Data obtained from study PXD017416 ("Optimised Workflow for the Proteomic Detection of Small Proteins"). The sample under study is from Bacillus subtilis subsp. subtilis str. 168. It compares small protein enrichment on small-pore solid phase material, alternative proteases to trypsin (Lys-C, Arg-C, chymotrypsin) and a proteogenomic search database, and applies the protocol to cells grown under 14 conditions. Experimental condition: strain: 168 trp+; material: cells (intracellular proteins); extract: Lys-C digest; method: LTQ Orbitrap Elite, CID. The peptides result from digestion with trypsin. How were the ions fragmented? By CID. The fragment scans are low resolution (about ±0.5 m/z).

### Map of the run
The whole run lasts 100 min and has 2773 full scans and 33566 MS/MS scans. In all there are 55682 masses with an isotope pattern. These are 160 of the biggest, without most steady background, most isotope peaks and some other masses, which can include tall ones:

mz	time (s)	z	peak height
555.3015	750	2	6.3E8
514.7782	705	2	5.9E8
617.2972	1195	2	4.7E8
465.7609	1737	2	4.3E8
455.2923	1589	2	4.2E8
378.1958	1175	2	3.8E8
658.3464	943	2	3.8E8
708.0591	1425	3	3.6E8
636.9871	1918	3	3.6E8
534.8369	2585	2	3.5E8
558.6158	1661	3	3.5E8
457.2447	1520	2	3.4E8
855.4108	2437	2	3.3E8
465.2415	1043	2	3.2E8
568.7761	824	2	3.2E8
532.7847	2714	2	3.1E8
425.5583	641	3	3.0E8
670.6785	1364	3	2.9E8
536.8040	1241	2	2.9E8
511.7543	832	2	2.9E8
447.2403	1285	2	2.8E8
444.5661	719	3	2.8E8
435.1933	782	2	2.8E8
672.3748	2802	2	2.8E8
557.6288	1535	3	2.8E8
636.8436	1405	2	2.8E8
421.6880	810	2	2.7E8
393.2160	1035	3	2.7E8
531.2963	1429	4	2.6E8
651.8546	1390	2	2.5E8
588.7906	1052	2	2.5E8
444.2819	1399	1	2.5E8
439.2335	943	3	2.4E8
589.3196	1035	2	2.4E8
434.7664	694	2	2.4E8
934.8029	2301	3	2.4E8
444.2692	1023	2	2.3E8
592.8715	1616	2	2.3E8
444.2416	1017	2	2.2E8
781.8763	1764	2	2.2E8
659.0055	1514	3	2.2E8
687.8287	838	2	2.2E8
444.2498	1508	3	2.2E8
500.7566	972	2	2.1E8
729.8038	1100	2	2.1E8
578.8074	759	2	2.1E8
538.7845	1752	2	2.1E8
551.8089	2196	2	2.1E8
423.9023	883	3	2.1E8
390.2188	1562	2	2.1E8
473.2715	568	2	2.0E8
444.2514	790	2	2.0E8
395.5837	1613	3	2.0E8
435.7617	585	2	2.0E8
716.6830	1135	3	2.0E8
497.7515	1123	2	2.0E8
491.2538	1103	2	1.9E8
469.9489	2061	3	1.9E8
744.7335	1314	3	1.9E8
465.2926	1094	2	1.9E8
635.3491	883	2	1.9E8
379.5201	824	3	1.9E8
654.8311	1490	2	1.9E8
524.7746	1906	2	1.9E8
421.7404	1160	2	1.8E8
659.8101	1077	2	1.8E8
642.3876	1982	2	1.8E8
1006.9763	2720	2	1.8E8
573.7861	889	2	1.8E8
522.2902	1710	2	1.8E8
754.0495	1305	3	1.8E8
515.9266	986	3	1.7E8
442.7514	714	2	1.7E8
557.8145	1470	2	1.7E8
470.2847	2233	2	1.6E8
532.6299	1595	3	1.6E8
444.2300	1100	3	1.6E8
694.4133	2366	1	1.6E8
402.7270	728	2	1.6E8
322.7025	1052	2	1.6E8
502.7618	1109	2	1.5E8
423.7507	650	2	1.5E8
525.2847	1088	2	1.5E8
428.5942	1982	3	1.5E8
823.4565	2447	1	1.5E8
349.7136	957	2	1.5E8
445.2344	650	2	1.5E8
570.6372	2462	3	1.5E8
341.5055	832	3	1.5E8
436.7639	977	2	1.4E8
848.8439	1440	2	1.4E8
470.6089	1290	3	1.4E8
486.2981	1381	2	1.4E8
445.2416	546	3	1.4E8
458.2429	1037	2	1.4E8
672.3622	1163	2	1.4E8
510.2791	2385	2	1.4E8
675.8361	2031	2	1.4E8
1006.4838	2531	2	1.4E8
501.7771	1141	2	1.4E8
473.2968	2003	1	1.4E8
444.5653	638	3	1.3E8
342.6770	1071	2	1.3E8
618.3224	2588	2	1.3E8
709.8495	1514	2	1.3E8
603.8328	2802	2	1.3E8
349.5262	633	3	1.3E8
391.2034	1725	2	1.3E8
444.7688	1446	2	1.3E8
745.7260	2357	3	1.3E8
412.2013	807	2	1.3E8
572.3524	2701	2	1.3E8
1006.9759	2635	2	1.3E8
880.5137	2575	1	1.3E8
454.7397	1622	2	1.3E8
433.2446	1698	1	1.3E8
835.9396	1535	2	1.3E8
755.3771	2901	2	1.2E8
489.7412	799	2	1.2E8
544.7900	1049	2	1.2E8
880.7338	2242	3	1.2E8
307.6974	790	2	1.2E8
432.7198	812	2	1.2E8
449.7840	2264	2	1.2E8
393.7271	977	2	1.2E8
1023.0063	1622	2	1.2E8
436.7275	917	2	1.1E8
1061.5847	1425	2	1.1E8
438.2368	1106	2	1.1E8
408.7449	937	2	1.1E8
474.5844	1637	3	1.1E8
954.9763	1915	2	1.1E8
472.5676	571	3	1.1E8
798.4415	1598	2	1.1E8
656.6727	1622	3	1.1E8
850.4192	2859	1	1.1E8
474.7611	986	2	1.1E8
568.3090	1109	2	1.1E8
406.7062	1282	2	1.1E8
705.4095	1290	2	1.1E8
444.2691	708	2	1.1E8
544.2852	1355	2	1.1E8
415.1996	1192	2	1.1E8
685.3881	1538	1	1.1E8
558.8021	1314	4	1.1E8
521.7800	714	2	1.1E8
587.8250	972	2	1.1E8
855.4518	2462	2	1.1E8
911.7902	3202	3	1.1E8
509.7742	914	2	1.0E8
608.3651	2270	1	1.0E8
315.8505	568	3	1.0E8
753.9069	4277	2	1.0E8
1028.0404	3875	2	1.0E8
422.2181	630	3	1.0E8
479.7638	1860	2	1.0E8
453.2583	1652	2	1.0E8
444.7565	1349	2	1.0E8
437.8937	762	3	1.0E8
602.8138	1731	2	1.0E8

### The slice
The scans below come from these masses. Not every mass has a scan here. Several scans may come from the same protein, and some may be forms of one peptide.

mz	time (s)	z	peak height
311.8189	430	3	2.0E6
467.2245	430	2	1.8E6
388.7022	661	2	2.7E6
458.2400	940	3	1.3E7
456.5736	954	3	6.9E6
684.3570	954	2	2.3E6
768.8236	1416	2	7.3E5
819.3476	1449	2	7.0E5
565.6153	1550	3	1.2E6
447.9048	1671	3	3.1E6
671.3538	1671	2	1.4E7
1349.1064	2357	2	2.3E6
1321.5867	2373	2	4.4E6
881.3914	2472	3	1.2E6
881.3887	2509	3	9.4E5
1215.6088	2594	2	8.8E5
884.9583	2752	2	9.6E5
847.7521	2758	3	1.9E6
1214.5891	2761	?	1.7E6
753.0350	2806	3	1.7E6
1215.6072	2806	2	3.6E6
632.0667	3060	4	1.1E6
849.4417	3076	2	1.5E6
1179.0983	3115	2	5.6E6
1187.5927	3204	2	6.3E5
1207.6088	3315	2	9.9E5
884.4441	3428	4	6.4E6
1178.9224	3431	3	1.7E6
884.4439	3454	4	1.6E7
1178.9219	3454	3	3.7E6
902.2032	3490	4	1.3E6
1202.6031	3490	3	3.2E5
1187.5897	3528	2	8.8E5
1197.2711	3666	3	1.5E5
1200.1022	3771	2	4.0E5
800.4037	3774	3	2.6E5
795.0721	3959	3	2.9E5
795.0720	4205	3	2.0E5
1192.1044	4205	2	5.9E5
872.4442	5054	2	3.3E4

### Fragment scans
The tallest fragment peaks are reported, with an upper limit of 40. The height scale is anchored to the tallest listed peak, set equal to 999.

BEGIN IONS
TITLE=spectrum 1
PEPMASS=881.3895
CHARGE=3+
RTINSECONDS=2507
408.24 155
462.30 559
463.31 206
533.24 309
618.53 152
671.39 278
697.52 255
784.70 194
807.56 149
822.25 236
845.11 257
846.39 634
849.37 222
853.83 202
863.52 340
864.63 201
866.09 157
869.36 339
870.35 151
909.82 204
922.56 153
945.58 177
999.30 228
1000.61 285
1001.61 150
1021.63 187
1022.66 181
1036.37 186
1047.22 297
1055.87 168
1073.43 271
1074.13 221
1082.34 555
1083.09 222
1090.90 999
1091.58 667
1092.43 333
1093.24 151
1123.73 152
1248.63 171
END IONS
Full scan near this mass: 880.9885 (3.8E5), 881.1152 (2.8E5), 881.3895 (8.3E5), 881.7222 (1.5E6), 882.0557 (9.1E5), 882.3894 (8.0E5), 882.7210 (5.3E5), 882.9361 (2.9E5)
Peptide: YDAAN(+0.98)HDVISNASC(+57.02)TTN(+0.98)C(+57.02)LAPFAK
ID confidence: outside chance
Other contenders: YDAANHDVISN(+0.98)ASC(+57.02)TTN(+0.98)C(+57.02)LAPFAK (outside chance); YDAAN(+0.98)HDVISN(+0.98)ASC(+57.02)TTNC(+57.02)LAPFAK (outside chance)
The site of the modification is ambiguous.
Source protein: Glyceraldehyde-3-phosphate dehydrogenase 1 (gapA, P09124), if the peptide is right
Fragment annotation (first sequence):
462.30 y4
463.31 y4 M+1
533.24 y5
671.39 b13-H2O^2+
822.25 y15^2+
869.36 b8-H2O or y16-H2O^2+
999.30 b18^2+
1000.61 b9
1001.61 b9 M+1
1055.87 b19^2+
1090.90 b20^2+
1123.73 y10
1248.63 b23^2+

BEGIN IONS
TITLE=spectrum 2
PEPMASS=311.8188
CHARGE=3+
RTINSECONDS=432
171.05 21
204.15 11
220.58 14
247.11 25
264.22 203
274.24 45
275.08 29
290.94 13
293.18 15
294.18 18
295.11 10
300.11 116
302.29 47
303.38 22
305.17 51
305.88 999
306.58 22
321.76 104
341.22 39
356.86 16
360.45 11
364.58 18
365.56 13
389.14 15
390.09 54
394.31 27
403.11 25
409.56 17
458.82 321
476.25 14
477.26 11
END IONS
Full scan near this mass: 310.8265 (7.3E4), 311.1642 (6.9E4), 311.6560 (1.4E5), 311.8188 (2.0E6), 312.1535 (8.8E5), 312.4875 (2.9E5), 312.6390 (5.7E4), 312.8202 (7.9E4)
Peptide: QYDSVHGK
ID confidence: secure
Source protein: Glyceraldehyde-3-phosphate dehydrogenase 1 (gapA, P09124)
Fragment annotation:
264.22 y5^2+ or a2
305.88 p-H2O^3+
321.76 y6^2+
341.22 y3
390.09 b3-NH3
403.11 y7^2+

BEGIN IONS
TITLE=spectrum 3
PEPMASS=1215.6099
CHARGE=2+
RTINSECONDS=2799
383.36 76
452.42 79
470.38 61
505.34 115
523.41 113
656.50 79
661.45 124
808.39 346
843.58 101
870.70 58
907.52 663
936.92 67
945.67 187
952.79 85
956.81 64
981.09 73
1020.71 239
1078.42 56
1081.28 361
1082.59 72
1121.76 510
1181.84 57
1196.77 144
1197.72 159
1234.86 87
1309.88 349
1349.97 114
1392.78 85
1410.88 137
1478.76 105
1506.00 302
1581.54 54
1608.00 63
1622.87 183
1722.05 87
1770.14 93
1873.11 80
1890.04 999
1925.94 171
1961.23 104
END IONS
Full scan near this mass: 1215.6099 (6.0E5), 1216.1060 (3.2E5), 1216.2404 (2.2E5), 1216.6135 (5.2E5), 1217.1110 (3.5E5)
Peptide: (+57.02)-VIISAPANEEDITIVM(+15.99)GVNEDK
ID confidence: favoured
Source protein: Glyceraldehyde-3-phosphate dehydrogenase 1 (gapA, P09124), if the peptide is right
Fragment annotation:
383.36 b3
452.42 b4-H2O
470.38 b4
505.34 y4
523.41 b5-H2O
661.45 y6
808.39 y7
907.52 y8
945.67 y17^2+
952.79 b9
981.09 y18^2+
1020.71 y9
1081.28 y20^2+
1121.76 y10
1196.77 b11
1234.86 y11
1309.88 b12
1349.97 y12
1392.78 b13-H2O
1410.88 b13
1478.76 y13
1506.00 b14-H2O
1608.00 y14
1622.87 b15
1722.05 y15
1770.14 b16
1873.11 y17-NH3
1890.04 y17
1925.94 b18
1961.23 y18

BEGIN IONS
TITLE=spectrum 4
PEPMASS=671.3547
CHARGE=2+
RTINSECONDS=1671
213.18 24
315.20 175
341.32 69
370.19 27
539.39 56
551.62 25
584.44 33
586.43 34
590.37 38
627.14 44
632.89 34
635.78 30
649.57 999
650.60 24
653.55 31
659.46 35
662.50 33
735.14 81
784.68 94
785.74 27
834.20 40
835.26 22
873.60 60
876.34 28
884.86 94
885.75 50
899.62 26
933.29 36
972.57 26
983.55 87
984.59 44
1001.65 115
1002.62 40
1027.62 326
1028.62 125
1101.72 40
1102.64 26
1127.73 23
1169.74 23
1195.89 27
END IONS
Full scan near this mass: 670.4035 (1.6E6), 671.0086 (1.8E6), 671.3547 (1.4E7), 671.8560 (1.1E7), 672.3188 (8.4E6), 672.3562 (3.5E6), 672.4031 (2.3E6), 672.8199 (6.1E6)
Peptide: (+26.02)-TIEVSAERDPAK
ID confidence: probable
Source protein: Glyceraldehyde-3-phosphate dehydrogenase 1 (gapA, P09124)
Fragment annotation:
213.18 a2
315.20 y3
370.19 b3
551.62 y10^2+
586.43 y5
662.50 p-H2O^2+
873.60 y8
972.57 y9
1027.62 b9
1028.62 b9 M+1
1101.72 y10
1102.64 y10 M+1

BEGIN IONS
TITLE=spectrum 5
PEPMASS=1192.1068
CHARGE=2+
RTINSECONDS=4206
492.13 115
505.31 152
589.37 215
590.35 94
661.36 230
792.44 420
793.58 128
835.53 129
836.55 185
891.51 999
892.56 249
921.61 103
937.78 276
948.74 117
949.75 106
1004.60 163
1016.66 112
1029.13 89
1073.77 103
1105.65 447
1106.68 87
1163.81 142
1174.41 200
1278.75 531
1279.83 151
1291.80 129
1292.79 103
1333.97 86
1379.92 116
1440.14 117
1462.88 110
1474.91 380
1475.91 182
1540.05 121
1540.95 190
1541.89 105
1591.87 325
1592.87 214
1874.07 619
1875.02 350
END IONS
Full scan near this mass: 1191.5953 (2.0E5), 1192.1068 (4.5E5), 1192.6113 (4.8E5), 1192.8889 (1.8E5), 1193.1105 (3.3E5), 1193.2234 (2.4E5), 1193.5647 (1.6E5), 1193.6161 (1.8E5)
Peptide: (+26.02)-VIISAPANEEDITIVMGVNEDK
ID confidence: favoured
Source protein: Glyceraldehyde-3-phosphate dehydrogenase 1 (gapA, P09124), if the peptide is right
Fragment annotation:
505.31 y4
589.37 b6-H2O
590.35 b6-H2O M+1
661.36 y6
792.44 y7
793.58 y7 M+1
891.51 y8
892.56 y8 M+1
921.61 b9
937.78 y17^2+
1004.60 y9
1016.66 y19^2+
1105.65 y10
1106.68 y10 M+1
1278.75 b12
1279.83 b12 M+1
1379.92 b13
1462.88 y13
1474.91 b14-H2O
1475.91 b14-H2O M+1
1591.87 y14
1592.87 y14 M+1
1874.07 y17
1875.02 y17 M+1

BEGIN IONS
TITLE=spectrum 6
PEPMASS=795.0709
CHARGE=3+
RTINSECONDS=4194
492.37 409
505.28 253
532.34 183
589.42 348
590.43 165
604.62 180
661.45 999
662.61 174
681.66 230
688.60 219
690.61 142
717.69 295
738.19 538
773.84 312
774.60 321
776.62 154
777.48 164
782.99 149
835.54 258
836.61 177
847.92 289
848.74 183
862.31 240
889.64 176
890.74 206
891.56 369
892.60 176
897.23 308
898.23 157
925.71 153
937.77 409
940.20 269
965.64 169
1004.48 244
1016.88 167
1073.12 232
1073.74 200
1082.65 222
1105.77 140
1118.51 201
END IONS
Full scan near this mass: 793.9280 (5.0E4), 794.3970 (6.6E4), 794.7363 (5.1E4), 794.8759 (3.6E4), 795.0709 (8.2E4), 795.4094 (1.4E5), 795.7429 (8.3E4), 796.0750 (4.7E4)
Peptide: (+26.02)-VIISAPANEEDITIVMGVNEDK
ID confidence: outside chance
Source protein: Glyceraldehyde-3-phosphate dehydrogenase 1 (gapA, P09124), if the peptide is right
Fragment annotation:
492.37 b5-H2O
505.28 y4
589.42 b6-H2O
590.43 b6-H2O M+1
604.62 y5
661.45 y6
662.61 y6 M+1
681.66 b13-H2O^2+
690.61 b13^2+
738.19 b14-H2O^2+
774.60 b8-H2O
862.31 b16^2+
890.74 b17^2+
891.56 y8
892.60 y8 M+1
937.77 y17^2+
940.20 b18^2+
1004.48 y9
1016.88 y19^2+
1073.12 y20^2+
1105.77 y10

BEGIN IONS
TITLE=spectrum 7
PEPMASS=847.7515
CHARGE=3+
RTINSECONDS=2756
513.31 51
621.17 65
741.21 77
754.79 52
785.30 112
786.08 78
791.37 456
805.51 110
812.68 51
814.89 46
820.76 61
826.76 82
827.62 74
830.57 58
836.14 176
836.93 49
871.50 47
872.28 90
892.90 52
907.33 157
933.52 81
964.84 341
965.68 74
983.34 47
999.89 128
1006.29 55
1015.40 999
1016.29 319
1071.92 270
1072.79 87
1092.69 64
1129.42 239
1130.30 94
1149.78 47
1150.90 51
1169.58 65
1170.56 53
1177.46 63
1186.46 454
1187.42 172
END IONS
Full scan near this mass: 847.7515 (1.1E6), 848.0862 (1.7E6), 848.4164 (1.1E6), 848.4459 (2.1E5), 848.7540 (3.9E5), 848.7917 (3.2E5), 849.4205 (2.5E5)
Peptide: AVNDLTDANM(+15.99)LAHLLQYDSVHGK
ID confidence: secure
Source protein: Glyceraldehyde-3-phosphate dehydrogenase 1 (gapA, P09124)
Fragment annotation:
513.31 b5
741.21 y13^2+
791.37 y21^3+
871.50 y15^2+
907.33 y16^2+
933.52 y8
964.84 y17^2+
1015.40 y18^2+
1071.92 y19^2+
1129.42 y20^2+
1169.58 b21^2+
1186.46 y21^2+

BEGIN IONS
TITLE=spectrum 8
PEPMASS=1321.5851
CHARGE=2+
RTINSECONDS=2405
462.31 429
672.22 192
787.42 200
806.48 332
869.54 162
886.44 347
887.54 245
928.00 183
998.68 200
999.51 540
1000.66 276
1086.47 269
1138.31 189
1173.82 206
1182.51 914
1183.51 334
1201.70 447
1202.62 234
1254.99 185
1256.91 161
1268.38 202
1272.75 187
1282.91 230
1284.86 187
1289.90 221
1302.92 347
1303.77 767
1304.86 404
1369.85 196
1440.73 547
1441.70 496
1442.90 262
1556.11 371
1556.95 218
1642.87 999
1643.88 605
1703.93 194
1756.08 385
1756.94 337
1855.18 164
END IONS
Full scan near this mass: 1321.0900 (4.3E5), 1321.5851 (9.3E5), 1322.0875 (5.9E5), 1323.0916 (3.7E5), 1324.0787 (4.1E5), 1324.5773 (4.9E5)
Peptide: YDAANHDVISN(+0.98)ASC(+57.02)TTN(+0.98)C(+57.02)LAPFAK
ID confidence: probable
Other contenders: YDAANHDVISNASC(+57.02)TTN(+0.98)C(+57.02)LAPFAK selected as M+1 (outside chance)
Source protein: Glyceraldehyde-3-phosphate dehydrogenase 1 (gapA, P09124)
Fragment annotation (first sequence):
462.31 y4
672.22 b6
787.42 b7
806.48 y7
869.54 b8-NH3
886.44 b8
887.54 b8 M+1
999.51 b9
1000.66 b9 M+1
1086.47 b10
1138.31 y21-H2O^2+
1173.82 y22-H2O^2+ or a11
1182.51 y22^2+
1201.70 b11
1202.62 b11 M+1
1272.75 b12
1441.70 y13
1703.93 b16-H2O

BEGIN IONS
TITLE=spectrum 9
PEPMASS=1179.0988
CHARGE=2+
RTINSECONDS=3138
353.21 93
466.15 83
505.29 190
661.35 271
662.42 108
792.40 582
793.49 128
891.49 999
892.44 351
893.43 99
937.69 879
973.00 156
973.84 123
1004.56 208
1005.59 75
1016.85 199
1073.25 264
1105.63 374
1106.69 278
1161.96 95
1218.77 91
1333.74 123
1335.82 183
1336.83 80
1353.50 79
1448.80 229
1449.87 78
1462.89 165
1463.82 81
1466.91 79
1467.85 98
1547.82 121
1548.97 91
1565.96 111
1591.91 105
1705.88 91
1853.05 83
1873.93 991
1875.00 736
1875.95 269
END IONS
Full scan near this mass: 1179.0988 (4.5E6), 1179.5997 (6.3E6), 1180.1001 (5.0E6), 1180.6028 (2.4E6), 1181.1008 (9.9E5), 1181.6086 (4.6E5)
Peptide: VIISAPANEEDITIVMGVNEDK
ID confidence: secure
Source protein: Glyceraldehyde-3-phosphate dehydrogenase 1 (gapA, P09124)
Fragment annotation:
505.29 y4
661.35 y6
662.42 y6 M+1
792.40 y7
793.49 y7 M+1
891.49 y8
892.44 y8 M+1
937.69 y17^2+
973.00 y18^2+
1004.56 y9
1005.59 y9 M+1
1016.85 y19^2+
1073.25 y20^2+
1105.63 y10
1106.69 y10 M+1
1218.77 y11
1333.74 y12
1335.82 b13-H2O
1448.80 b14-H2O
1462.89 y13
1463.82 y13 M+1
1466.91 b14
1547.82 b15-H2O
1548.97 b15-H2O M+1
1565.96 b15
1591.91 y14
1705.88 y15
1853.05 b18
1873.93 y17
1875.00 y17 M+1

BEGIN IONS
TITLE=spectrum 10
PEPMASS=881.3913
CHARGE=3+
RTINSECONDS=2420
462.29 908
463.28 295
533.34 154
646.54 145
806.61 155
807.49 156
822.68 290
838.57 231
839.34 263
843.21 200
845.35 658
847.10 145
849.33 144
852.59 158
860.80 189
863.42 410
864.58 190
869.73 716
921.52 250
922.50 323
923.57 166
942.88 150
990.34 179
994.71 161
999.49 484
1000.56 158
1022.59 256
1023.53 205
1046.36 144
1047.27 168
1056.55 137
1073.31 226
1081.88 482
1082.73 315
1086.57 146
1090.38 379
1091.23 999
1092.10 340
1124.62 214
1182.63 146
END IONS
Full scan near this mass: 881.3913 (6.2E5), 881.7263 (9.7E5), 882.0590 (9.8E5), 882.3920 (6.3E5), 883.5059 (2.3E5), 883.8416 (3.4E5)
Peptide: YDAANHDVISNASC(+57.02)TTN(+0.98)C(+57.02)LAPFAK selected as M+1
ID confidence: uncertain
Other contenders: YDAANHDVISN(+0.98)ASC(+57.02)TTN(+0.98)C(+57.02)LAPFAK (outside chance)
Source protein: Glyceraldehyde-3-phosphate dehydrogenase 1 (gapA, P09124), if the peptide is right
Fragment annotation (first sequence):
462.29 y4
463.28 y4 M+1
533.34 y5
646.54 y6
806.61 y7
860.80 b16^2+
921.52 y8
999.49 b9
1000.56 b9 M+1
1022.59 y9
1023.53 y9 M+1
1086.57 b10
1090.38 b20^2+

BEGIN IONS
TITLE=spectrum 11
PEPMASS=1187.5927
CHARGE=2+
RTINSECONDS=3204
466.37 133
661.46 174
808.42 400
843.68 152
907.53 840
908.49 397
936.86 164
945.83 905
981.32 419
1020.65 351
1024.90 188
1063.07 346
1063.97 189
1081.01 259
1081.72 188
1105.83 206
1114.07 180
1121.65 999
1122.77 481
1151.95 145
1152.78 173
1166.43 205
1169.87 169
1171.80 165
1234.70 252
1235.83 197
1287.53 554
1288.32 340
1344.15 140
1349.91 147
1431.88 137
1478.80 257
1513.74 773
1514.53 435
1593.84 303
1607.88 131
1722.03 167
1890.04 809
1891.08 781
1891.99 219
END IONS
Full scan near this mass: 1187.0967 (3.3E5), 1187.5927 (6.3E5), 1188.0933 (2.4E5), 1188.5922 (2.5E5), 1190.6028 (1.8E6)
Peptide: VIISAPANEEDITIVM(+15.99)GVNEDK selected as M+1
ID confidence: uncertain
Other contenders: VIISAPAN(+0.98)EEDITIVM(+15.99)GVNEDK (outside chance)
Either deamidation, or the instrument picked a heavier isotope.
Source protein: Glyceraldehyde-3-phosphate dehydrogenase 1 (gapA, P09124)
Fragment annotation (first sequence):
466.37 b5-H2O
661.46 y6
808.42 y7
907.53 y8
908.49 y8 M+1
945.83 y17^2+
981.32 y18^2+
1020.65 y9
1024.90 y19^2+
1081.01 y20^2+
1121.65 y10
1122.77 y10 M+1
1234.70 y11
1235.83 y11 M+1
1349.91 y12
1478.80 y13
1607.88 y14
1722.03 y15
1890.04 y17
1891.08 y17 M+1

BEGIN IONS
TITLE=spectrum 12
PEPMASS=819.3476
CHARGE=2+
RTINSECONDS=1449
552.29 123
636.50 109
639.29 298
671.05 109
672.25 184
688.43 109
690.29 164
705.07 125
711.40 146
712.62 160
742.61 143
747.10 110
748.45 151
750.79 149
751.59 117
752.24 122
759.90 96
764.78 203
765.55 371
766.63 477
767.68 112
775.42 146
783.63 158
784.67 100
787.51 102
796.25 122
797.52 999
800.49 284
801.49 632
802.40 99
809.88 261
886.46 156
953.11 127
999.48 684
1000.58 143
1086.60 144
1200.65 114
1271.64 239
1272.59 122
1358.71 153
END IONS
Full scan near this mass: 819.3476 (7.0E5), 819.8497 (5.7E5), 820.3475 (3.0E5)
Against scan 8, the neutral mass is about 1004.47 Da lighter. The peaks in common include scan 8's b6, b7, b8, b9 and b10.
Peptide: YDAANHDVISNASC(+57.02)T
ID confidence: secure
Source protein: Glyceraldehyde-3-phosphate dehydrogenase 1 (gapA, P09124)
Fragment annotation:
552.29 y5
639.29 y6
672.25 b6
752.24 y7
759.90 b14^2+
787.51 b7
886.46 b8
999.48 b9
1000.58 b9 M+1
1086.60 b10
1200.65 b11
1271.64 b12
1272.59 b12 M+1
1358.71 b13

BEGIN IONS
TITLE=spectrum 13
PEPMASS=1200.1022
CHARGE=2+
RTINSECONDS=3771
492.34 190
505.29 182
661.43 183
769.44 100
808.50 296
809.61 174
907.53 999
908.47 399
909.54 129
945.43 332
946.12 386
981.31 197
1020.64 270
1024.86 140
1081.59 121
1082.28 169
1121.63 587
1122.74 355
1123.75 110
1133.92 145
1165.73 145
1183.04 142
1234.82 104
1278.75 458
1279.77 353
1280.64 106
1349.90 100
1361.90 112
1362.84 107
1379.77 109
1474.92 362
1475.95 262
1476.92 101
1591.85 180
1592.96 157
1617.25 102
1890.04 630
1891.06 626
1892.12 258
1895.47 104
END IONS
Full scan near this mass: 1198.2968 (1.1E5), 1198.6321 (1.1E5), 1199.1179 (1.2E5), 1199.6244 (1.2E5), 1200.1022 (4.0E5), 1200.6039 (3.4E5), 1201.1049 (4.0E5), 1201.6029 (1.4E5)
Peptide: (+26.02)-VIISAPANEEDITIVM(+15.99)GVNEDK
ID confidence: probable
Source protein: Glyceraldehyde-3-phosphate dehydrogenase 1 (gapA, P09124)
Fragment annotation:
492.34 b5-H2O
505.29 y4
661.43 y6
808.50 y7
809.61 y7 M+1
907.53 y8
908.47 y8 M+1
945.43 y17^2+
981.31 y18^2+
1020.64 y9
1024.86 y19^2+
1121.63 y10
1122.74 y10 M+1
1165.73 b11
1234.82 y11
1278.75 b12
1279.77 b12 M+1
1349.90 y12
1361.90 b13-H2O
1362.84 b13-H2O M+1
1379.77 b13
1474.92 b14-H2O
1475.95 b14-H2O M+1
1591.85 b15
1592.96 b15 M+1
1890.04 y17
1891.06 y17 M+1

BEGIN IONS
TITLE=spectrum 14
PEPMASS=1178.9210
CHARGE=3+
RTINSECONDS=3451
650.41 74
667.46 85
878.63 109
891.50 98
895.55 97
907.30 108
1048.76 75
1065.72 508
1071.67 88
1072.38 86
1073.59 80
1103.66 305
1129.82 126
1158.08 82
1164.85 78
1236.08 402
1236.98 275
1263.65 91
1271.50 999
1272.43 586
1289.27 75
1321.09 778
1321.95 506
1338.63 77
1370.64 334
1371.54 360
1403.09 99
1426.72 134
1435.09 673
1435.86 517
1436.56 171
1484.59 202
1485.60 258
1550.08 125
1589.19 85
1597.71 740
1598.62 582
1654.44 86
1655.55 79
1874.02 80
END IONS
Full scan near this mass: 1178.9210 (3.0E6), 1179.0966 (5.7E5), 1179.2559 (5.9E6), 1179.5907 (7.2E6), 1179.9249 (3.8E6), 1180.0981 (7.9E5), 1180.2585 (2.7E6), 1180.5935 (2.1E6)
Peptide: LNNPEVEVVAVNDLTDANM(+15.99)LAHLLQYDSVHGK
ID confidence: probable
Source protein: Glyceraldehyde-3-phosphate dehydrogenase 1 (gapA, P09124)
Fragment annotation:
650.41 b6-NH3
667.46 b6
895.55 b8
907.30 y16^2+
1048.76 b10-NH3
1071.67 y19^2+
1103.66 y30^3+
1164.85 b11
1236.08 y22^2+ or b23-H2O^2+
1271.50 y23^2+
1321.09 y24^2+
1370.64 y25^2+
1435.09 y26^2+
1484.59 y27^2+
1597.71 b29^2+ or y29^2+
1654.44 y30^2+

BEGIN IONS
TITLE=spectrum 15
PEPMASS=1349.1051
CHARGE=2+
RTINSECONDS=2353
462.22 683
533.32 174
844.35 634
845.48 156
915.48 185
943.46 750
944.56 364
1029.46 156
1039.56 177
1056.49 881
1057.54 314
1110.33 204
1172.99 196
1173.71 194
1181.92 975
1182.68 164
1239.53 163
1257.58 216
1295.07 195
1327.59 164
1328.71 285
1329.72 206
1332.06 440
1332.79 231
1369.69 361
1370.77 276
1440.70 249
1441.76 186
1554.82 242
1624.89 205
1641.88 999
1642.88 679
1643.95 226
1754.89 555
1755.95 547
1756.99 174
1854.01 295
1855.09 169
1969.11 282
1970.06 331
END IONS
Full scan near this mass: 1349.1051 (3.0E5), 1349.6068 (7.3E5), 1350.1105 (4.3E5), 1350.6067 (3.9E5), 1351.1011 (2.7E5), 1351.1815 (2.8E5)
Peptide: (+57.02)-YDAANHDVISNASC(+57.02)TTNC(+57.02)LAPFAK
ID confidence: outside chance
Other contenders: YD(+57.02)AANHDVISNASC(+57.02)TTNC(+57.02)LAPFAK (outside chance)
The site of the modification is ambiguous.
Source protein: Glyceraldehyde-3-phosphate dehydrogenase 1 (gapA, P09124), if the peptide is right
Fragment annotation (first sequence):
462.22 y4
533.32 y5
844.35 b7
845.48 b7 M+1
915.48 a8
943.46 b8
944.56 b8 M+1
1039.56 b9-NH3
1056.49 b9
1057.54 b9 M+1
1181.92 y22^2+
1239.53 b11-H2O
1257.58 b11
1328.71 b12
1329.72 b12 M+1
1369.69 y12
1370.77 y12 M+1
1440.70 y13
1441.76 y13 M+1
1554.82 y14
1624.89 y15-NH3
1641.88 y15
1642.88 y15 M+1
1754.89 y16
1755.95 y16 M+1
1854.01 y17
1855.09 y17 M+1
1969.11 y18
1970.06 y18 M+1

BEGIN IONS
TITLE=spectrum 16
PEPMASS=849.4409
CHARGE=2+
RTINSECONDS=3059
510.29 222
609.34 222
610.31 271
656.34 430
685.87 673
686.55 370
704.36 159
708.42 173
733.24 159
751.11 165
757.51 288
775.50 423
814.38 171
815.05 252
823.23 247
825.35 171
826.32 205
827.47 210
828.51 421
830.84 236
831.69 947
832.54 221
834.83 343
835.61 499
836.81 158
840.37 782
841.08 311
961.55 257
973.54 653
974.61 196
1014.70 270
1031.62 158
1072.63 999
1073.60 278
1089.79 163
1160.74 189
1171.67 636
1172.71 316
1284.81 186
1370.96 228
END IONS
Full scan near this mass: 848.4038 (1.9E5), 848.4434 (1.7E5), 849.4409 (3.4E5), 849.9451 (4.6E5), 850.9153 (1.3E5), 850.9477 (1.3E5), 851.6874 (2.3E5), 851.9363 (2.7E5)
Peptide: unassigned

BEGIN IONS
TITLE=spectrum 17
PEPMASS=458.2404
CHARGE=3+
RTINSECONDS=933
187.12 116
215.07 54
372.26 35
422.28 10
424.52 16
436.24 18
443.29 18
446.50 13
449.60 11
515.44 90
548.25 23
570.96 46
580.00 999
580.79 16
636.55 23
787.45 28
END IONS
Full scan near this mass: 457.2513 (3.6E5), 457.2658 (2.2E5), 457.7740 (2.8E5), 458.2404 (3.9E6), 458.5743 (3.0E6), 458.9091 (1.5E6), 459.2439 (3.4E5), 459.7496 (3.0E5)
Peptide: TIEVSAE(+57.02)RDPAK
ID confidence: outside chance
Other contenders: TIEVSAERD(+57.02)PAK (outside chance)
The site of the modification is ambiguous.
Source protein: Glyceraldehyde-3-phosphate dehydrogenase 1 (gapA, P09124), if the peptide is right
Fragment annotation (first sequence):
187.12 a2
215.07 b2
443.29 b4
515.44 y9^2+
570.96 y10-H2O^2+
580.00 y10^2+
636.55 y11^2+
787.45 b7

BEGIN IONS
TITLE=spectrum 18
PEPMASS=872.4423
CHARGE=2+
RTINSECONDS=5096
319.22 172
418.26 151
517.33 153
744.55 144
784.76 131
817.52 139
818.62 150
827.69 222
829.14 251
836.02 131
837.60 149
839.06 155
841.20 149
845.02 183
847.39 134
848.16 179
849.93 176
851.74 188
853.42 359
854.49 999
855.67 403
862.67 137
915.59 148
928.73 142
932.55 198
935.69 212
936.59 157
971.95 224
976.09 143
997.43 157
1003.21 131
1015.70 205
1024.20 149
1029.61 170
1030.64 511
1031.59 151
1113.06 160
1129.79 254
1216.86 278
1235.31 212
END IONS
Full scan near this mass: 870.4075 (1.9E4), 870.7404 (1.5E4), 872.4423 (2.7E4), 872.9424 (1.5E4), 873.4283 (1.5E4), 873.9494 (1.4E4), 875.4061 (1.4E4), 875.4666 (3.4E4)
Peptide: LDAEVSVDGNNLVVN(+0.98)GK
ID confidence: favoured
Source protein: Glyceraldehyde-3-phosphate dehydrogenase 1 (gapA, P09124), if the peptide is right
Fragment annotation:
319.22 y3
418.26 y4
517.33 y5
744.55 y7
915.59 y9
1030.64 y10
1031.59 y10 M+1
1129.79 y11
1216.86 y12

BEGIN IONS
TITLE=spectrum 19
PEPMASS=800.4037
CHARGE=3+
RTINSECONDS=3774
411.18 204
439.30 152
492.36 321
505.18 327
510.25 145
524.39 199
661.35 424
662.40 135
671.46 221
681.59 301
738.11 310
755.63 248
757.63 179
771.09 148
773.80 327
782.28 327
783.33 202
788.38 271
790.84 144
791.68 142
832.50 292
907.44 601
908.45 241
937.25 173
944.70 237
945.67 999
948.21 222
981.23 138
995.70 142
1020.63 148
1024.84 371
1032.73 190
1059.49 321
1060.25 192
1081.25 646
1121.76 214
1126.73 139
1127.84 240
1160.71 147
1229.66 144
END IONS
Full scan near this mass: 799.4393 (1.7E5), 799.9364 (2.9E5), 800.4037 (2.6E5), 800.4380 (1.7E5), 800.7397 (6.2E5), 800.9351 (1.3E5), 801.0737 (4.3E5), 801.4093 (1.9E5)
Peptide: (+26.02)-VIISAPANEEDITIVM(+15.99)GVNEDK
ID confidence: outside chance
Source protein: Glyceraldehyde-3-phosphate dehydrogenase 1 (gapA, P09124), if the peptide is right
Fragment annotation:
439.30 b4
492.36 b5-H2O
505.18 y4
510.25 b5
661.35 y6
662.40 y6 M+1
681.59 b13-H2O^2+
738.11 b14-H2O^2+
907.44 y8
908.45 y8 M+1
945.67 y17^2+
948.21 b18^2+
981.23 y18^2+
1020.63 y9
1024.84 y19^2+
1081.25 y20^2+
1121.76 y10

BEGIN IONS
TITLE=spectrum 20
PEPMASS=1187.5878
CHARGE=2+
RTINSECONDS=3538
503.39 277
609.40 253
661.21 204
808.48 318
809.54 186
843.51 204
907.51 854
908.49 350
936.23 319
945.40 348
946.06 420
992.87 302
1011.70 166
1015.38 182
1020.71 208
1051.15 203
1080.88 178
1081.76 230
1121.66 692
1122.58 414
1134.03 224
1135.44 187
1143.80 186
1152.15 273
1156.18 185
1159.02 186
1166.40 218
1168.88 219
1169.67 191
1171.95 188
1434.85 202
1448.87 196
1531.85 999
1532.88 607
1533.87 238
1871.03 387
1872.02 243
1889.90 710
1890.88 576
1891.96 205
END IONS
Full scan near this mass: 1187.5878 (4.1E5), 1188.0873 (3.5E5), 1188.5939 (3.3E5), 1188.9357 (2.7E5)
Relative to scan 9, this peptide measures about 16.98 Da heavier. Shared peaks include scan 9's y6. Shifted by that mass, divided by the ion's charge: scan 9's y17^2+ to 946.06, y20^2+ to 1081.76.
Peptide: VIISAPAN(+0.98)EEDITIVM(+15.99)GVNEDK
ID confidence: uncertain
Other contenders: VIISAPANEEDITIVM(+15.99)GVNEDK selected as M+1 (outside chance); VIISAPANEEDITIVM(+15.99)GVN(+0.98)EDK (outside chance)
Source protein: Glyceraldehyde-3-phosphate dehydrogenase 1 (gapA, P09124), if the peptide is right
Fragment annotation (first sequence):
661.21 y6
808.48 y7
809.54 y7 M+1
907.51 y8
908.49 y8 M+1
946.06 y17^2+
1020.71 y9
1081.76 y20^2+
1121.66 y10
1122.58 y10 M+1

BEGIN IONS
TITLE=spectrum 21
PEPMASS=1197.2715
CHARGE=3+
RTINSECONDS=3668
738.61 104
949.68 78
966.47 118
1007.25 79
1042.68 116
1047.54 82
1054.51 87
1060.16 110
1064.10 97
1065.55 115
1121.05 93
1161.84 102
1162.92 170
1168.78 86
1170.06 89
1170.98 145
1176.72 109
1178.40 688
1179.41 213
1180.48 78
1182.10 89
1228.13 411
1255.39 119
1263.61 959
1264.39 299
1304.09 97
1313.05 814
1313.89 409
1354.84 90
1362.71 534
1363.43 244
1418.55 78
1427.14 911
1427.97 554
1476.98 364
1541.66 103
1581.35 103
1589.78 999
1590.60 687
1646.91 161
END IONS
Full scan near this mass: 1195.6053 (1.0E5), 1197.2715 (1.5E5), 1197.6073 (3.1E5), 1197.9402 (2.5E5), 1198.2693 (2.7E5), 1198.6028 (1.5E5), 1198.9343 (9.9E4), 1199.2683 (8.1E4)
Peptide: ALNNPEVEVVAVNDLTDANMLAHLLQYDSVHGK
ID confidence: uncertain
Source protein: Glyceraldehyde-3-phosphate dehydrogenase 1 (gapA, P09124), if the peptide is right
Fragment annotation:
738.61 b7
949.68 b9-NH3
966.47 b9
1007.25 y18^2+
1047.54 b10-H2O
1060.16 y29^3+
1065.55 b10
1121.05 y20^2+
1178.40 y21^2+
1263.61 y23^2+ or b24-H2O^2+
1313.05 y24^2+
1418.55 y26-NH3^2+
1427.14 y26^2+
1589.78 y29^2+

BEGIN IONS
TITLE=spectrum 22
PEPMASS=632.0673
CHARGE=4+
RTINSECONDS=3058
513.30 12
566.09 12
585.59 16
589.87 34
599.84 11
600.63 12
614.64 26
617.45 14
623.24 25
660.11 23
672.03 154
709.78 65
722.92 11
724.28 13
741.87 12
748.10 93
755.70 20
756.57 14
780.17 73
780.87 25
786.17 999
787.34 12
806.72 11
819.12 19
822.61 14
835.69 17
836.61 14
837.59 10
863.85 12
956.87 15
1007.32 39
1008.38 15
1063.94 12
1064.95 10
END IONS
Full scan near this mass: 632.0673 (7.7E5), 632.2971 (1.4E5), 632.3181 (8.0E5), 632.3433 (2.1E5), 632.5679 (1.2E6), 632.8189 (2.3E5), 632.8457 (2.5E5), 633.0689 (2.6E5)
Peptide: AVNDLTDANMLAHLLQYDSVHGK
ID confidence: probable
Source protein: Glyceraldehyde-3-phosphate dehydrogenase 1 (gapA, P09124)
Fragment annotation:
672.03 y18^3+
748.10 y20^3+
786.17 y21^3+
1007.32 y18^2+

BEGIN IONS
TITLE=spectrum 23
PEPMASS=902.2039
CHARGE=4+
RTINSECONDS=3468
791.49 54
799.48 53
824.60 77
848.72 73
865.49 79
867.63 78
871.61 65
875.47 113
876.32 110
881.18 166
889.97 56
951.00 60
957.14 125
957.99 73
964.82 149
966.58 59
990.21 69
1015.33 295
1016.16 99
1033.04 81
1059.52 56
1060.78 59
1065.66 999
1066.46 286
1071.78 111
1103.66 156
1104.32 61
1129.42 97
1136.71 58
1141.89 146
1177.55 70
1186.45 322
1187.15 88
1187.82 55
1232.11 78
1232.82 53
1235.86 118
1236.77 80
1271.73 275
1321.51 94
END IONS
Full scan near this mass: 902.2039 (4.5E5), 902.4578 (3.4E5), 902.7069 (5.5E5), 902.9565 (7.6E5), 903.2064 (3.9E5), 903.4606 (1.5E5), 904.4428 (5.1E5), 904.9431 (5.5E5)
Against scan 14, this peptide measures about 71.05 Da heavier. The peaks in common include scan 14's y19^2+ and y30^3+. Shifted by that mass: scan 14's b8 to 966.58 (b9 here).
Peptide: ALNNPEVEVVAVNDLTDANM(+15.99)LAHLLQYDSVHGK
ID confidence: probable
Source protein: Glyceraldehyde-3-phosphate dehydrogenase 1 (gapA, P09124)
Fragment annotation:
867.63 b8
871.61 y15^2+
881.18 y24^3+
957.14 y26^3+
964.82 y17^2+
966.58 b9
1015.33 y18^2+
1033.04 y28^3+
1065.66 b10
1071.78 y19^2+
1103.66 y30^3+
1129.42 y20^2+
1136.71 b11
1186.45 y21^2+
1235.86 b12 or y22^2+

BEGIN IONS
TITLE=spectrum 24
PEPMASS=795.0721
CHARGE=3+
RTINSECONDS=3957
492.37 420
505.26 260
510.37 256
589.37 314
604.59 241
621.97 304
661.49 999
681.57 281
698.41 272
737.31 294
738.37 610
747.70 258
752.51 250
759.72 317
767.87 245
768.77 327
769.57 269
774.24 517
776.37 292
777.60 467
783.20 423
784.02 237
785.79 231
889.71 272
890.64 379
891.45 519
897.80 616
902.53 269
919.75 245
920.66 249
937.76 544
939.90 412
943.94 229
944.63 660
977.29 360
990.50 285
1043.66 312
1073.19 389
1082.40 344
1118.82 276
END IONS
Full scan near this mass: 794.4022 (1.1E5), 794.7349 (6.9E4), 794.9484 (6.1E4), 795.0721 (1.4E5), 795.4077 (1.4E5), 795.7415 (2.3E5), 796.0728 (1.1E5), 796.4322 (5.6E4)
Peptide: (+26.02)-VIISAPANEEDITIVMGVNEDK
ID confidence: uncertain
Source protein: Glyceraldehyde-3-phosphate dehydrogenase 1 (gapA, P09124), if the peptide is right
Fragment annotation:
505.26 y4
510.37 b5
661.49 y6
681.57 b13-H2O^2+
890.64 b17^2+
891.45 y8
937.76 y17^2+
939.90 b18^2+
1073.19 y20^2+

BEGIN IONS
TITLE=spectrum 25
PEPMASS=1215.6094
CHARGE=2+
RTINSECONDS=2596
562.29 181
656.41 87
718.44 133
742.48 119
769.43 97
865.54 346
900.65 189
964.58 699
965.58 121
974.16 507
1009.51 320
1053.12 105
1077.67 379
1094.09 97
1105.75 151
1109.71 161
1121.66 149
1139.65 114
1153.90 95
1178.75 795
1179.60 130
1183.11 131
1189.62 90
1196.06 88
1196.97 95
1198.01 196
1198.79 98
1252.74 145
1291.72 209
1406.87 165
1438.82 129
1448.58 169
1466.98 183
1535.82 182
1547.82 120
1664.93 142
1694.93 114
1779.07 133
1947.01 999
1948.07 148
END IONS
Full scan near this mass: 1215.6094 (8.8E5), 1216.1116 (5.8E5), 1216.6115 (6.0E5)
Peptide: VIISAPANEEDITIVM(+15.99)GVNE(+57.02)DK
ID confidence: uncertain
Other contenders: VIISAPANEEDITIVM(+15.99)GVNED(+57.02)K (outside chance)
The site of the modification is ambiguous.
Source protein: Glyceraldehyde-3-phosphate dehydrogenase 1 (gapA, P09124), if the peptide is right
Fragment annotation (first sequence):
562.29 y4
718.44 y6
865.54 y7
964.58 y8
965.58 y8 M+1
974.16 y17^2+
1009.51 y18^2+
1053.12 y19^2+
1077.67 y9
1109.71 y20^2+
1121.66 b11-H2O
1139.65 b11
1178.75 y10
1179.60 y10 M+1
1252.74 b12
1291.72 y11
1406.87 y12
1466.98 b14
1535.82 y13
1664.93 y14
1694.93 b16-H2O
1779.07 y15
1947.01 y17
1948.07 y17 M+1

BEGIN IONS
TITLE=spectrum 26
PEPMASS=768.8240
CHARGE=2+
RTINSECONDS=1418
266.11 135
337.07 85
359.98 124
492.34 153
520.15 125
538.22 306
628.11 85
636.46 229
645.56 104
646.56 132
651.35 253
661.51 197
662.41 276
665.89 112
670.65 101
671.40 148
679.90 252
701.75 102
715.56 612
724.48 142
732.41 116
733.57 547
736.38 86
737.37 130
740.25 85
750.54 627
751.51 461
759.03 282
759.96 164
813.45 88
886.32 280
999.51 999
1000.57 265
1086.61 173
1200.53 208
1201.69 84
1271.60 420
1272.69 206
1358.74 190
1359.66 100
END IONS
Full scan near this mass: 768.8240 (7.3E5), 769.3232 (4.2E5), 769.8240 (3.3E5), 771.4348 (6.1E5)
Compared with scan 12, this peptide measures about 101.05 Da lighter. Recurring here: that scan's b8, b9, b10, b11, b12 and b13. Shifted by that mass: scan 12's y6 to 538.22 (y5 here), y7 to 651.35 (y6 here).
Peptide: YDAANHDVISNASC(+57.02)
ID confidence: secure
Source protein: Glyceraldehyde-3-phosphate dehydrogenase 1 (gapA, P09124)
Fragment annotation:
266.11 y2
337.07 y3
520.15 y5-H2O
538.22 y5
636.46 b12^2+
651.35 y6
679.90 b13^2+
732.41 y7-H2O
750.54 y7
886.32 b8
999.51 b9
1000.57 b9 M+1
1086.61 b10
1200.53 b11
1201.69 b11 M+1
1271.60 b12
1272.69 b12 M+1
1358.74 b13
1359.66 b13 M+1

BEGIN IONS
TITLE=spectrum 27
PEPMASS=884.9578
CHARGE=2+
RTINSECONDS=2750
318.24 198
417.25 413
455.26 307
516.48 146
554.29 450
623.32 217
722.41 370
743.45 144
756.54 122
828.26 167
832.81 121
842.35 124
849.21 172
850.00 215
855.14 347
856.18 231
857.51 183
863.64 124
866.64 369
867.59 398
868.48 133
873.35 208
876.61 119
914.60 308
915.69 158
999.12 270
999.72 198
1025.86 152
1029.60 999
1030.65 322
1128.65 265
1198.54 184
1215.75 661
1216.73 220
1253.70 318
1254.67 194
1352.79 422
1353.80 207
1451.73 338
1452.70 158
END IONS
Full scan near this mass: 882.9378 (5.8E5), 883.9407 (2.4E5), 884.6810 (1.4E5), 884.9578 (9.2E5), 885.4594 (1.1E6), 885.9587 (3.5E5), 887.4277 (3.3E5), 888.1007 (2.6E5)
Peptide: (+26.02)-LDAEVSVDGNNLVVNGK
ID confidence: favoured
Source protein: Glyceraldehyde-3-phosphate dehydrogenase 1 (gapA, P09124), if the peptide is right
Fragment annotation:
318.24 y3
417.25 y4
455.26 b4
516.48 y5
554.29 b5
623.32 b6-H2O
722.41 b7-H2O or y14^2+
743.45 y7
857.51 y8
914.60 y9
915.69 y9 M+1
1029.60 y10
1030.65 y10 M+1
1128.65 y11
1215.75 y12
1216.73 y12 M+1
1253.70 b12
1254.67 b12 M+1
1352.79 b13
1353.80 b13 M+1
1451.73 b14
1452.70 b14 M+1

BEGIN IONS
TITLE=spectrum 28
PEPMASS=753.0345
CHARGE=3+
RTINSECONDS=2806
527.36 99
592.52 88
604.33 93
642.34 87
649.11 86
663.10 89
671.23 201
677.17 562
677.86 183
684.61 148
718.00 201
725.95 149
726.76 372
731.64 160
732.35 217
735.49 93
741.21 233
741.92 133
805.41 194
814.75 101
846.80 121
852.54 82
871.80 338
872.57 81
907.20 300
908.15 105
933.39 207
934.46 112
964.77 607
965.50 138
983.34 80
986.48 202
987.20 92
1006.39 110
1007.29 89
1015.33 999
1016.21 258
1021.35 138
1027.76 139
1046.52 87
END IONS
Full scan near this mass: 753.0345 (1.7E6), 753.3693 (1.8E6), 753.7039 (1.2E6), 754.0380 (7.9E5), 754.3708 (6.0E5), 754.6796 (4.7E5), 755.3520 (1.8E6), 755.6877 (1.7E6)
Against scan 7, the neutral mass is about 284.15 Da lighter. Recurring here: that scan's y8, y13^2+, y15^2+, y16^2+, y17^2+ and y18^2+. Shifted by that mass, divided by the ion's charge: that scan's b21^2+ to 1027.76 (b18^2+ here).
Peptide: DLTDANM(+15.99)LAHLLQYDSVHGK
ID confidence: secure
Source protein: Glyceraldehyde-3-phosphate dehydrogenase 1 (gapA, P09124)
Fragment annotation:
527.36 y5
642.34 y6
649.11 y11^2+
663.10 b12^2+
677.17 y18^3+
684.61 y12^2+
726.76 b13^2+
741.21 y13^2+
805.41 y7
814.75 y14^2+
871.80 y15^2+
907.20 y16^2+
933.39 y8
934.46 y8 M+1
964.77 y17^2+
1015.33 y18^2+
1027.76 b18^2+
1046.52 y9

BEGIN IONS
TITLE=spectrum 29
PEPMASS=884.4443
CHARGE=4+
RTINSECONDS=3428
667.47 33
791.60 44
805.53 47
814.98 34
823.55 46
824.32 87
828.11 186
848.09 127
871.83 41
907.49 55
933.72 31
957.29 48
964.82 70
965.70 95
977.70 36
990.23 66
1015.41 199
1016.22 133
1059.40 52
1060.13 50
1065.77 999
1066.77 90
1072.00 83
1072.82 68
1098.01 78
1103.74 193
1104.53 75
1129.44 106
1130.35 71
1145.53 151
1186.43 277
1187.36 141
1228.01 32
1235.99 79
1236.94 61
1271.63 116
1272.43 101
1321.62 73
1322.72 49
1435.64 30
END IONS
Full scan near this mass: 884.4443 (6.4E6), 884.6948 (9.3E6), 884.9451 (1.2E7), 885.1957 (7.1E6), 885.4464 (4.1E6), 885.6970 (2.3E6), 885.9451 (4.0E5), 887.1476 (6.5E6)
Against scan 23, the neutral mass is about 71.04 Da lighter. Shared peaks include scan 23's y18^2+, y19^2+, y20^2+ and y21^2+.
Peptide: LNNPEVEVVAVNDLTDANM(+15.99)LAHLLQYDSVHGK
ID confidence: probable
Source protein: Glyceraldehyde-3-phosphate dehydrogenase 1 (gapA, P09124)
Fragment annotation:
667.47 b6
805.53 y7
824.32 y22^3+
848.09 y23^3+
1015.41 y18^2+
1072.00 y19^2+
1129.44 y20^2+
1186.43 y21^2+

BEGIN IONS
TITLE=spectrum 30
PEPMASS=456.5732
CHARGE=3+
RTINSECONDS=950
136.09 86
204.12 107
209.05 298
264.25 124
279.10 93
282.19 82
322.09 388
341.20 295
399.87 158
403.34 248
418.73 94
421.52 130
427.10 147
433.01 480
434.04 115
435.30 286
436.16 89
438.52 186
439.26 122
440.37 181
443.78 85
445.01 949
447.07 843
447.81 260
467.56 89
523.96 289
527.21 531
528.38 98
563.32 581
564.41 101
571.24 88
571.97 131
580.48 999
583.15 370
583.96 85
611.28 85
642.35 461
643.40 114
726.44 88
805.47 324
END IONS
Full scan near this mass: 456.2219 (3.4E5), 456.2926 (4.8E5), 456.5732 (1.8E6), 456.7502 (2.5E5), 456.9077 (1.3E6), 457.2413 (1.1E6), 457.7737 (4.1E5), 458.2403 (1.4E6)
Compared with scan 28, this peptide measures about 889.38 Da lighter. The peaks in common include that scan's y5, y6 and y7. Moved by the same mass, divided by the ion's charge: that scan's b13^2+ to 282.19 (b5^2+ here), b18^2+ to 583.15 (b10^2+ here).
Peptide: AHLLQYDSVHGK
ID confidence: secure
Source protein: Glyceraldehyde-3-phosphate dehydrogenase 1 (gapA, P09124)
Fragment annotation:
136.09 imm(Y)
204.12 y2
209.05 b2
264.25 y5^2+
282.19 b5^2+
322.09 b3 or y6^2+
341.20 y3
403.34 y7^2+
421.52 b7^2+
433.01 y11^3+
435.30 b4
436.16 b4 M+1
440.37 y4
467.56 y8^2+
523.96 y9^2+
527.21 y5
528.38 y5 M+1
563.32 b5
564.41 b5 M+1
580.48 y10^2+
583.15 b10^2+
611.28 b11^2+
642.35 y6
643.40 y6 M+1
726.44 b6
805.47 y7

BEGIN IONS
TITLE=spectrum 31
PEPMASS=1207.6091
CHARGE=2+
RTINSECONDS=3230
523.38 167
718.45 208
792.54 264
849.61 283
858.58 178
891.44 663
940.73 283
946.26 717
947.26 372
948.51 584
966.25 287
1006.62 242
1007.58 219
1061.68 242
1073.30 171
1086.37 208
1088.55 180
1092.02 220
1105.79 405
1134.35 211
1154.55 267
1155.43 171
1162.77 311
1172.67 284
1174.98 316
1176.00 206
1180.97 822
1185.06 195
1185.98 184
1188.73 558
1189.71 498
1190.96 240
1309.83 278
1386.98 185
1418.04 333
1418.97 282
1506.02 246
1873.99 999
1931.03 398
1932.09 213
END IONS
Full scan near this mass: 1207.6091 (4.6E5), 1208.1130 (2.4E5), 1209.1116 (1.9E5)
Peptide: (+57.02)-VIISAPANEEDITIVMGVNEDK
ID confidence: outside chance
Other contenders: VIISAPANEED(+57.02)ITIVMGVNEDK (outside chance)
The site of the modification is ambiguous.
Source protein: Glyceraldehyde-3-phosphate dehydrogenase 1 (gapA, P09124), if the peptide is right
Fragment annotation (first sequence):
523.38 b5-H2O
792.54 y7
891.44 y8
1073.30 y20^2+
1105.79 y10
1309.83 b12
1506.02 b14-H2O
1873.99 y17

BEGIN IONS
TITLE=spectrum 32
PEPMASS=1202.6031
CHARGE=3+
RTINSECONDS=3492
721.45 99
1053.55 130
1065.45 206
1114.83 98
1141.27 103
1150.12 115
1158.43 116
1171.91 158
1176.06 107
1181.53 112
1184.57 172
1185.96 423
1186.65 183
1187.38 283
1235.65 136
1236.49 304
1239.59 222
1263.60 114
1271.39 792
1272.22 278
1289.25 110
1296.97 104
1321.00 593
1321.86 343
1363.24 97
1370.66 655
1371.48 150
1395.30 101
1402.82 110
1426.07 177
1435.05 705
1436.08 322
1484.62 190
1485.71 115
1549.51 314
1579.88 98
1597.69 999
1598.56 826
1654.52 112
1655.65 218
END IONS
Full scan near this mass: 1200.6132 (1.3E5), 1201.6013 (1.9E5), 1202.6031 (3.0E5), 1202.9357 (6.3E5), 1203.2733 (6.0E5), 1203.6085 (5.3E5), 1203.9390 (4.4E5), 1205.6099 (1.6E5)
Relative to scan 14, this peptide measures about 71.05 Da heavier. Shared peaks include scan 14's y23^2+, y24^2+, y25^2+, y26^2+, y27^2+ and y30^2+.
Peptide: ALNNPEVEVVAVNDLTDANM(+15.99)LAHLLQYDSVHGK
ID confidence: probable
Source protein: Glyceraldehyde-3-phosphate dehydrogenase 1 (gapA, P09124)
Fragment annotation:
721.45 b7-NH3
1065.45 b10 or y29^3+
1185.96 y21^2+
1235.65 b12 or y22^2+
1271.39 y23^2+
1321.00 y24^2+
1370.66 y25^2+
1435.05 y26^2+
1484.62 y27^2+
1597.69 y29^2+
1654.52 y30^2+

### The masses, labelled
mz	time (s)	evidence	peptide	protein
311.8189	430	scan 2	QYDSVHGK	gapA
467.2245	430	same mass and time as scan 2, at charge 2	QYDSVHGK	gapA
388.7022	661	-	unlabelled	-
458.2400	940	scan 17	TIEVSAE(+57.02)RDPAK (only a guess)	gapA, if the peptide is right
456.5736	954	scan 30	AHLLQYDSVHGK	gapA
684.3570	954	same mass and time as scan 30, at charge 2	AHLLQYDSVHGK	gapA
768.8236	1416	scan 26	YDAANHDVISNASC(+57.02)	gapA
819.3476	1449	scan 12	YDAANHDVISNASC(+57.02)T	gapA
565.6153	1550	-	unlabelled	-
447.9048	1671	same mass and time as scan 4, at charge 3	(+26.02)-TIEVSAERDPAK	gapA
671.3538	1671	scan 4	(+26.02)-TIEVSAERDPAK	gapA
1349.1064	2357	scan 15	(+57.02)-YDAANHDVISNASC(+57.02)TTNC(+57.02)LAPFAK (only a guess)	gapA, if the peptide is right
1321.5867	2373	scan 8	YDAANHDVISN(+0.98)ASC(+57.02)TTN(+0.98)C(+57.02)LAPFAK (modification uncertain)	gapA
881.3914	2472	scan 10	YDAANHDVISNASC(+57.02)TTN(+0.98)C(+57.02)LAPFAK selected as M+1 (uncertain)	gapA, if the peptide is right
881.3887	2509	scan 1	YDAAN(+0.98)HDVISNASC(+57.02)TTN(+0.98)C(+57.02)LAPFAK (only a guess)	gapA, if the peptide is right
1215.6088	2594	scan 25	VIISAPANEEDITIVM(+15.99)GVNE(+57.02)DK (only a guess)	gapA, if the peptide is right
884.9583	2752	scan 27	(+26.02)-LDAEVSVDGNNLVVNGK (uncertain)	gapA, if the peptide is right
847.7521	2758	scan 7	AVNDLTDANM(+15.99)LAHLLQYDSVHGK	gapA
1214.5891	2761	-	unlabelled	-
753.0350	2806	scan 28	DLTDANM(+15.99)LAHLLQYDSVHGK	gapA
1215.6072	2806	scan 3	(+57.02)-VIISAPANEEDITIVM(+15.99)GVNEDK (uncertain)	gapA, if the peptide is right
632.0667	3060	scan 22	AVNDLTDANMLAHLLQYDSVHGK	gapA
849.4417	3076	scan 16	unlabelled	-
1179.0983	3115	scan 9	VIISAPANEEDITIVMGVNEDK	gapA
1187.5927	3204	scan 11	VIISAPANEEDITIVM(+15.99)GVNEDK selected as M+1 (uncertain)	gapA
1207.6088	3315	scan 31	(+57.02)-VIISAPANEEDITIVMGVNEDK (only a guess)	gapA, if the peptide is right
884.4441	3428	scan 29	LNNPEVEVVAVNDLTDANM(+15.99)LAHLLQYDSVHGK	gapA
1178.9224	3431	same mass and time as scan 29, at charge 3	LNNPEVEVVAVNDLTDANM(+15.99)LAHLLQYDSVHGK	gapA
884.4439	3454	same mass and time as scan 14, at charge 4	LNNPEVEVVAVNDLTDANM(+15.99)LAHLLQYDSVHGK	gapA
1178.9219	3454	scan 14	LNNPEVEVVAVNDLTDANM(+15.99)LAHLLQYDSVHGK	gapA
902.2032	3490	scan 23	ALNNPEVEVVAVNDLTDANM(+15.99)LAHLLQYDSVHGK	gapA
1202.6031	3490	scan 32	ALNNPEVEVVAVNDLTDANM(+15.99)LAHLLQYDSVHGK	gapA
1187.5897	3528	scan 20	VIISAPAN(+0.98)EEDITIVM(+15.99)GVNEDK (uncertain)	gapA, if the peptide is right
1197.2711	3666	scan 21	ALNNPEVEVVAVNDLTDANMLAHLLQYDSVHGK (uncertain)	gapA, if the peptide is right
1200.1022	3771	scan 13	(+26.02)-VIISAPANEEDITIVM(+15.99)GVNEDK	gapA
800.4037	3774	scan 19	(+26.02)-VIISAPANEEDITIVM(+15.99)GVNEDK (only a guess)	gapA, if the peptide is right
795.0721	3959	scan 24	(+26.02)-VIISAPANEEDITIVMGVNEDK (only a guess)	gapA, if the peptide is right
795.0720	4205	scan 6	(+26.02)-VIISAPANEEDITIVMGVNEDK (only a guess)	gapA, if the peptide is right
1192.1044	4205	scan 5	(+26.02)-VIISAPANEEDITIVMGVNEDK (uncertain)	gapA, if the peptide is right
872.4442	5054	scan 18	LDAEVSVDGNNLVVN(+0.98)GK (uncertain)	gapA, if the peptide is right

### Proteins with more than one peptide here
- Scans 2, 4, 7, 8, 9, 11, 12, 13, 14, 22, 23, 26, 28, 29, 30 and 32: 11 peptides of Glyceraldehyde-3-phosphate dehydrogenase 1 (gapA, P09124). These scans cover residues 21-53, 71-82 and 117-162 of its 335 residues. Scans 1, 3, 5, 6, 10, 15, 17, 18, 19, 20, 21, 24, 25, 27 and 31 may belong here too.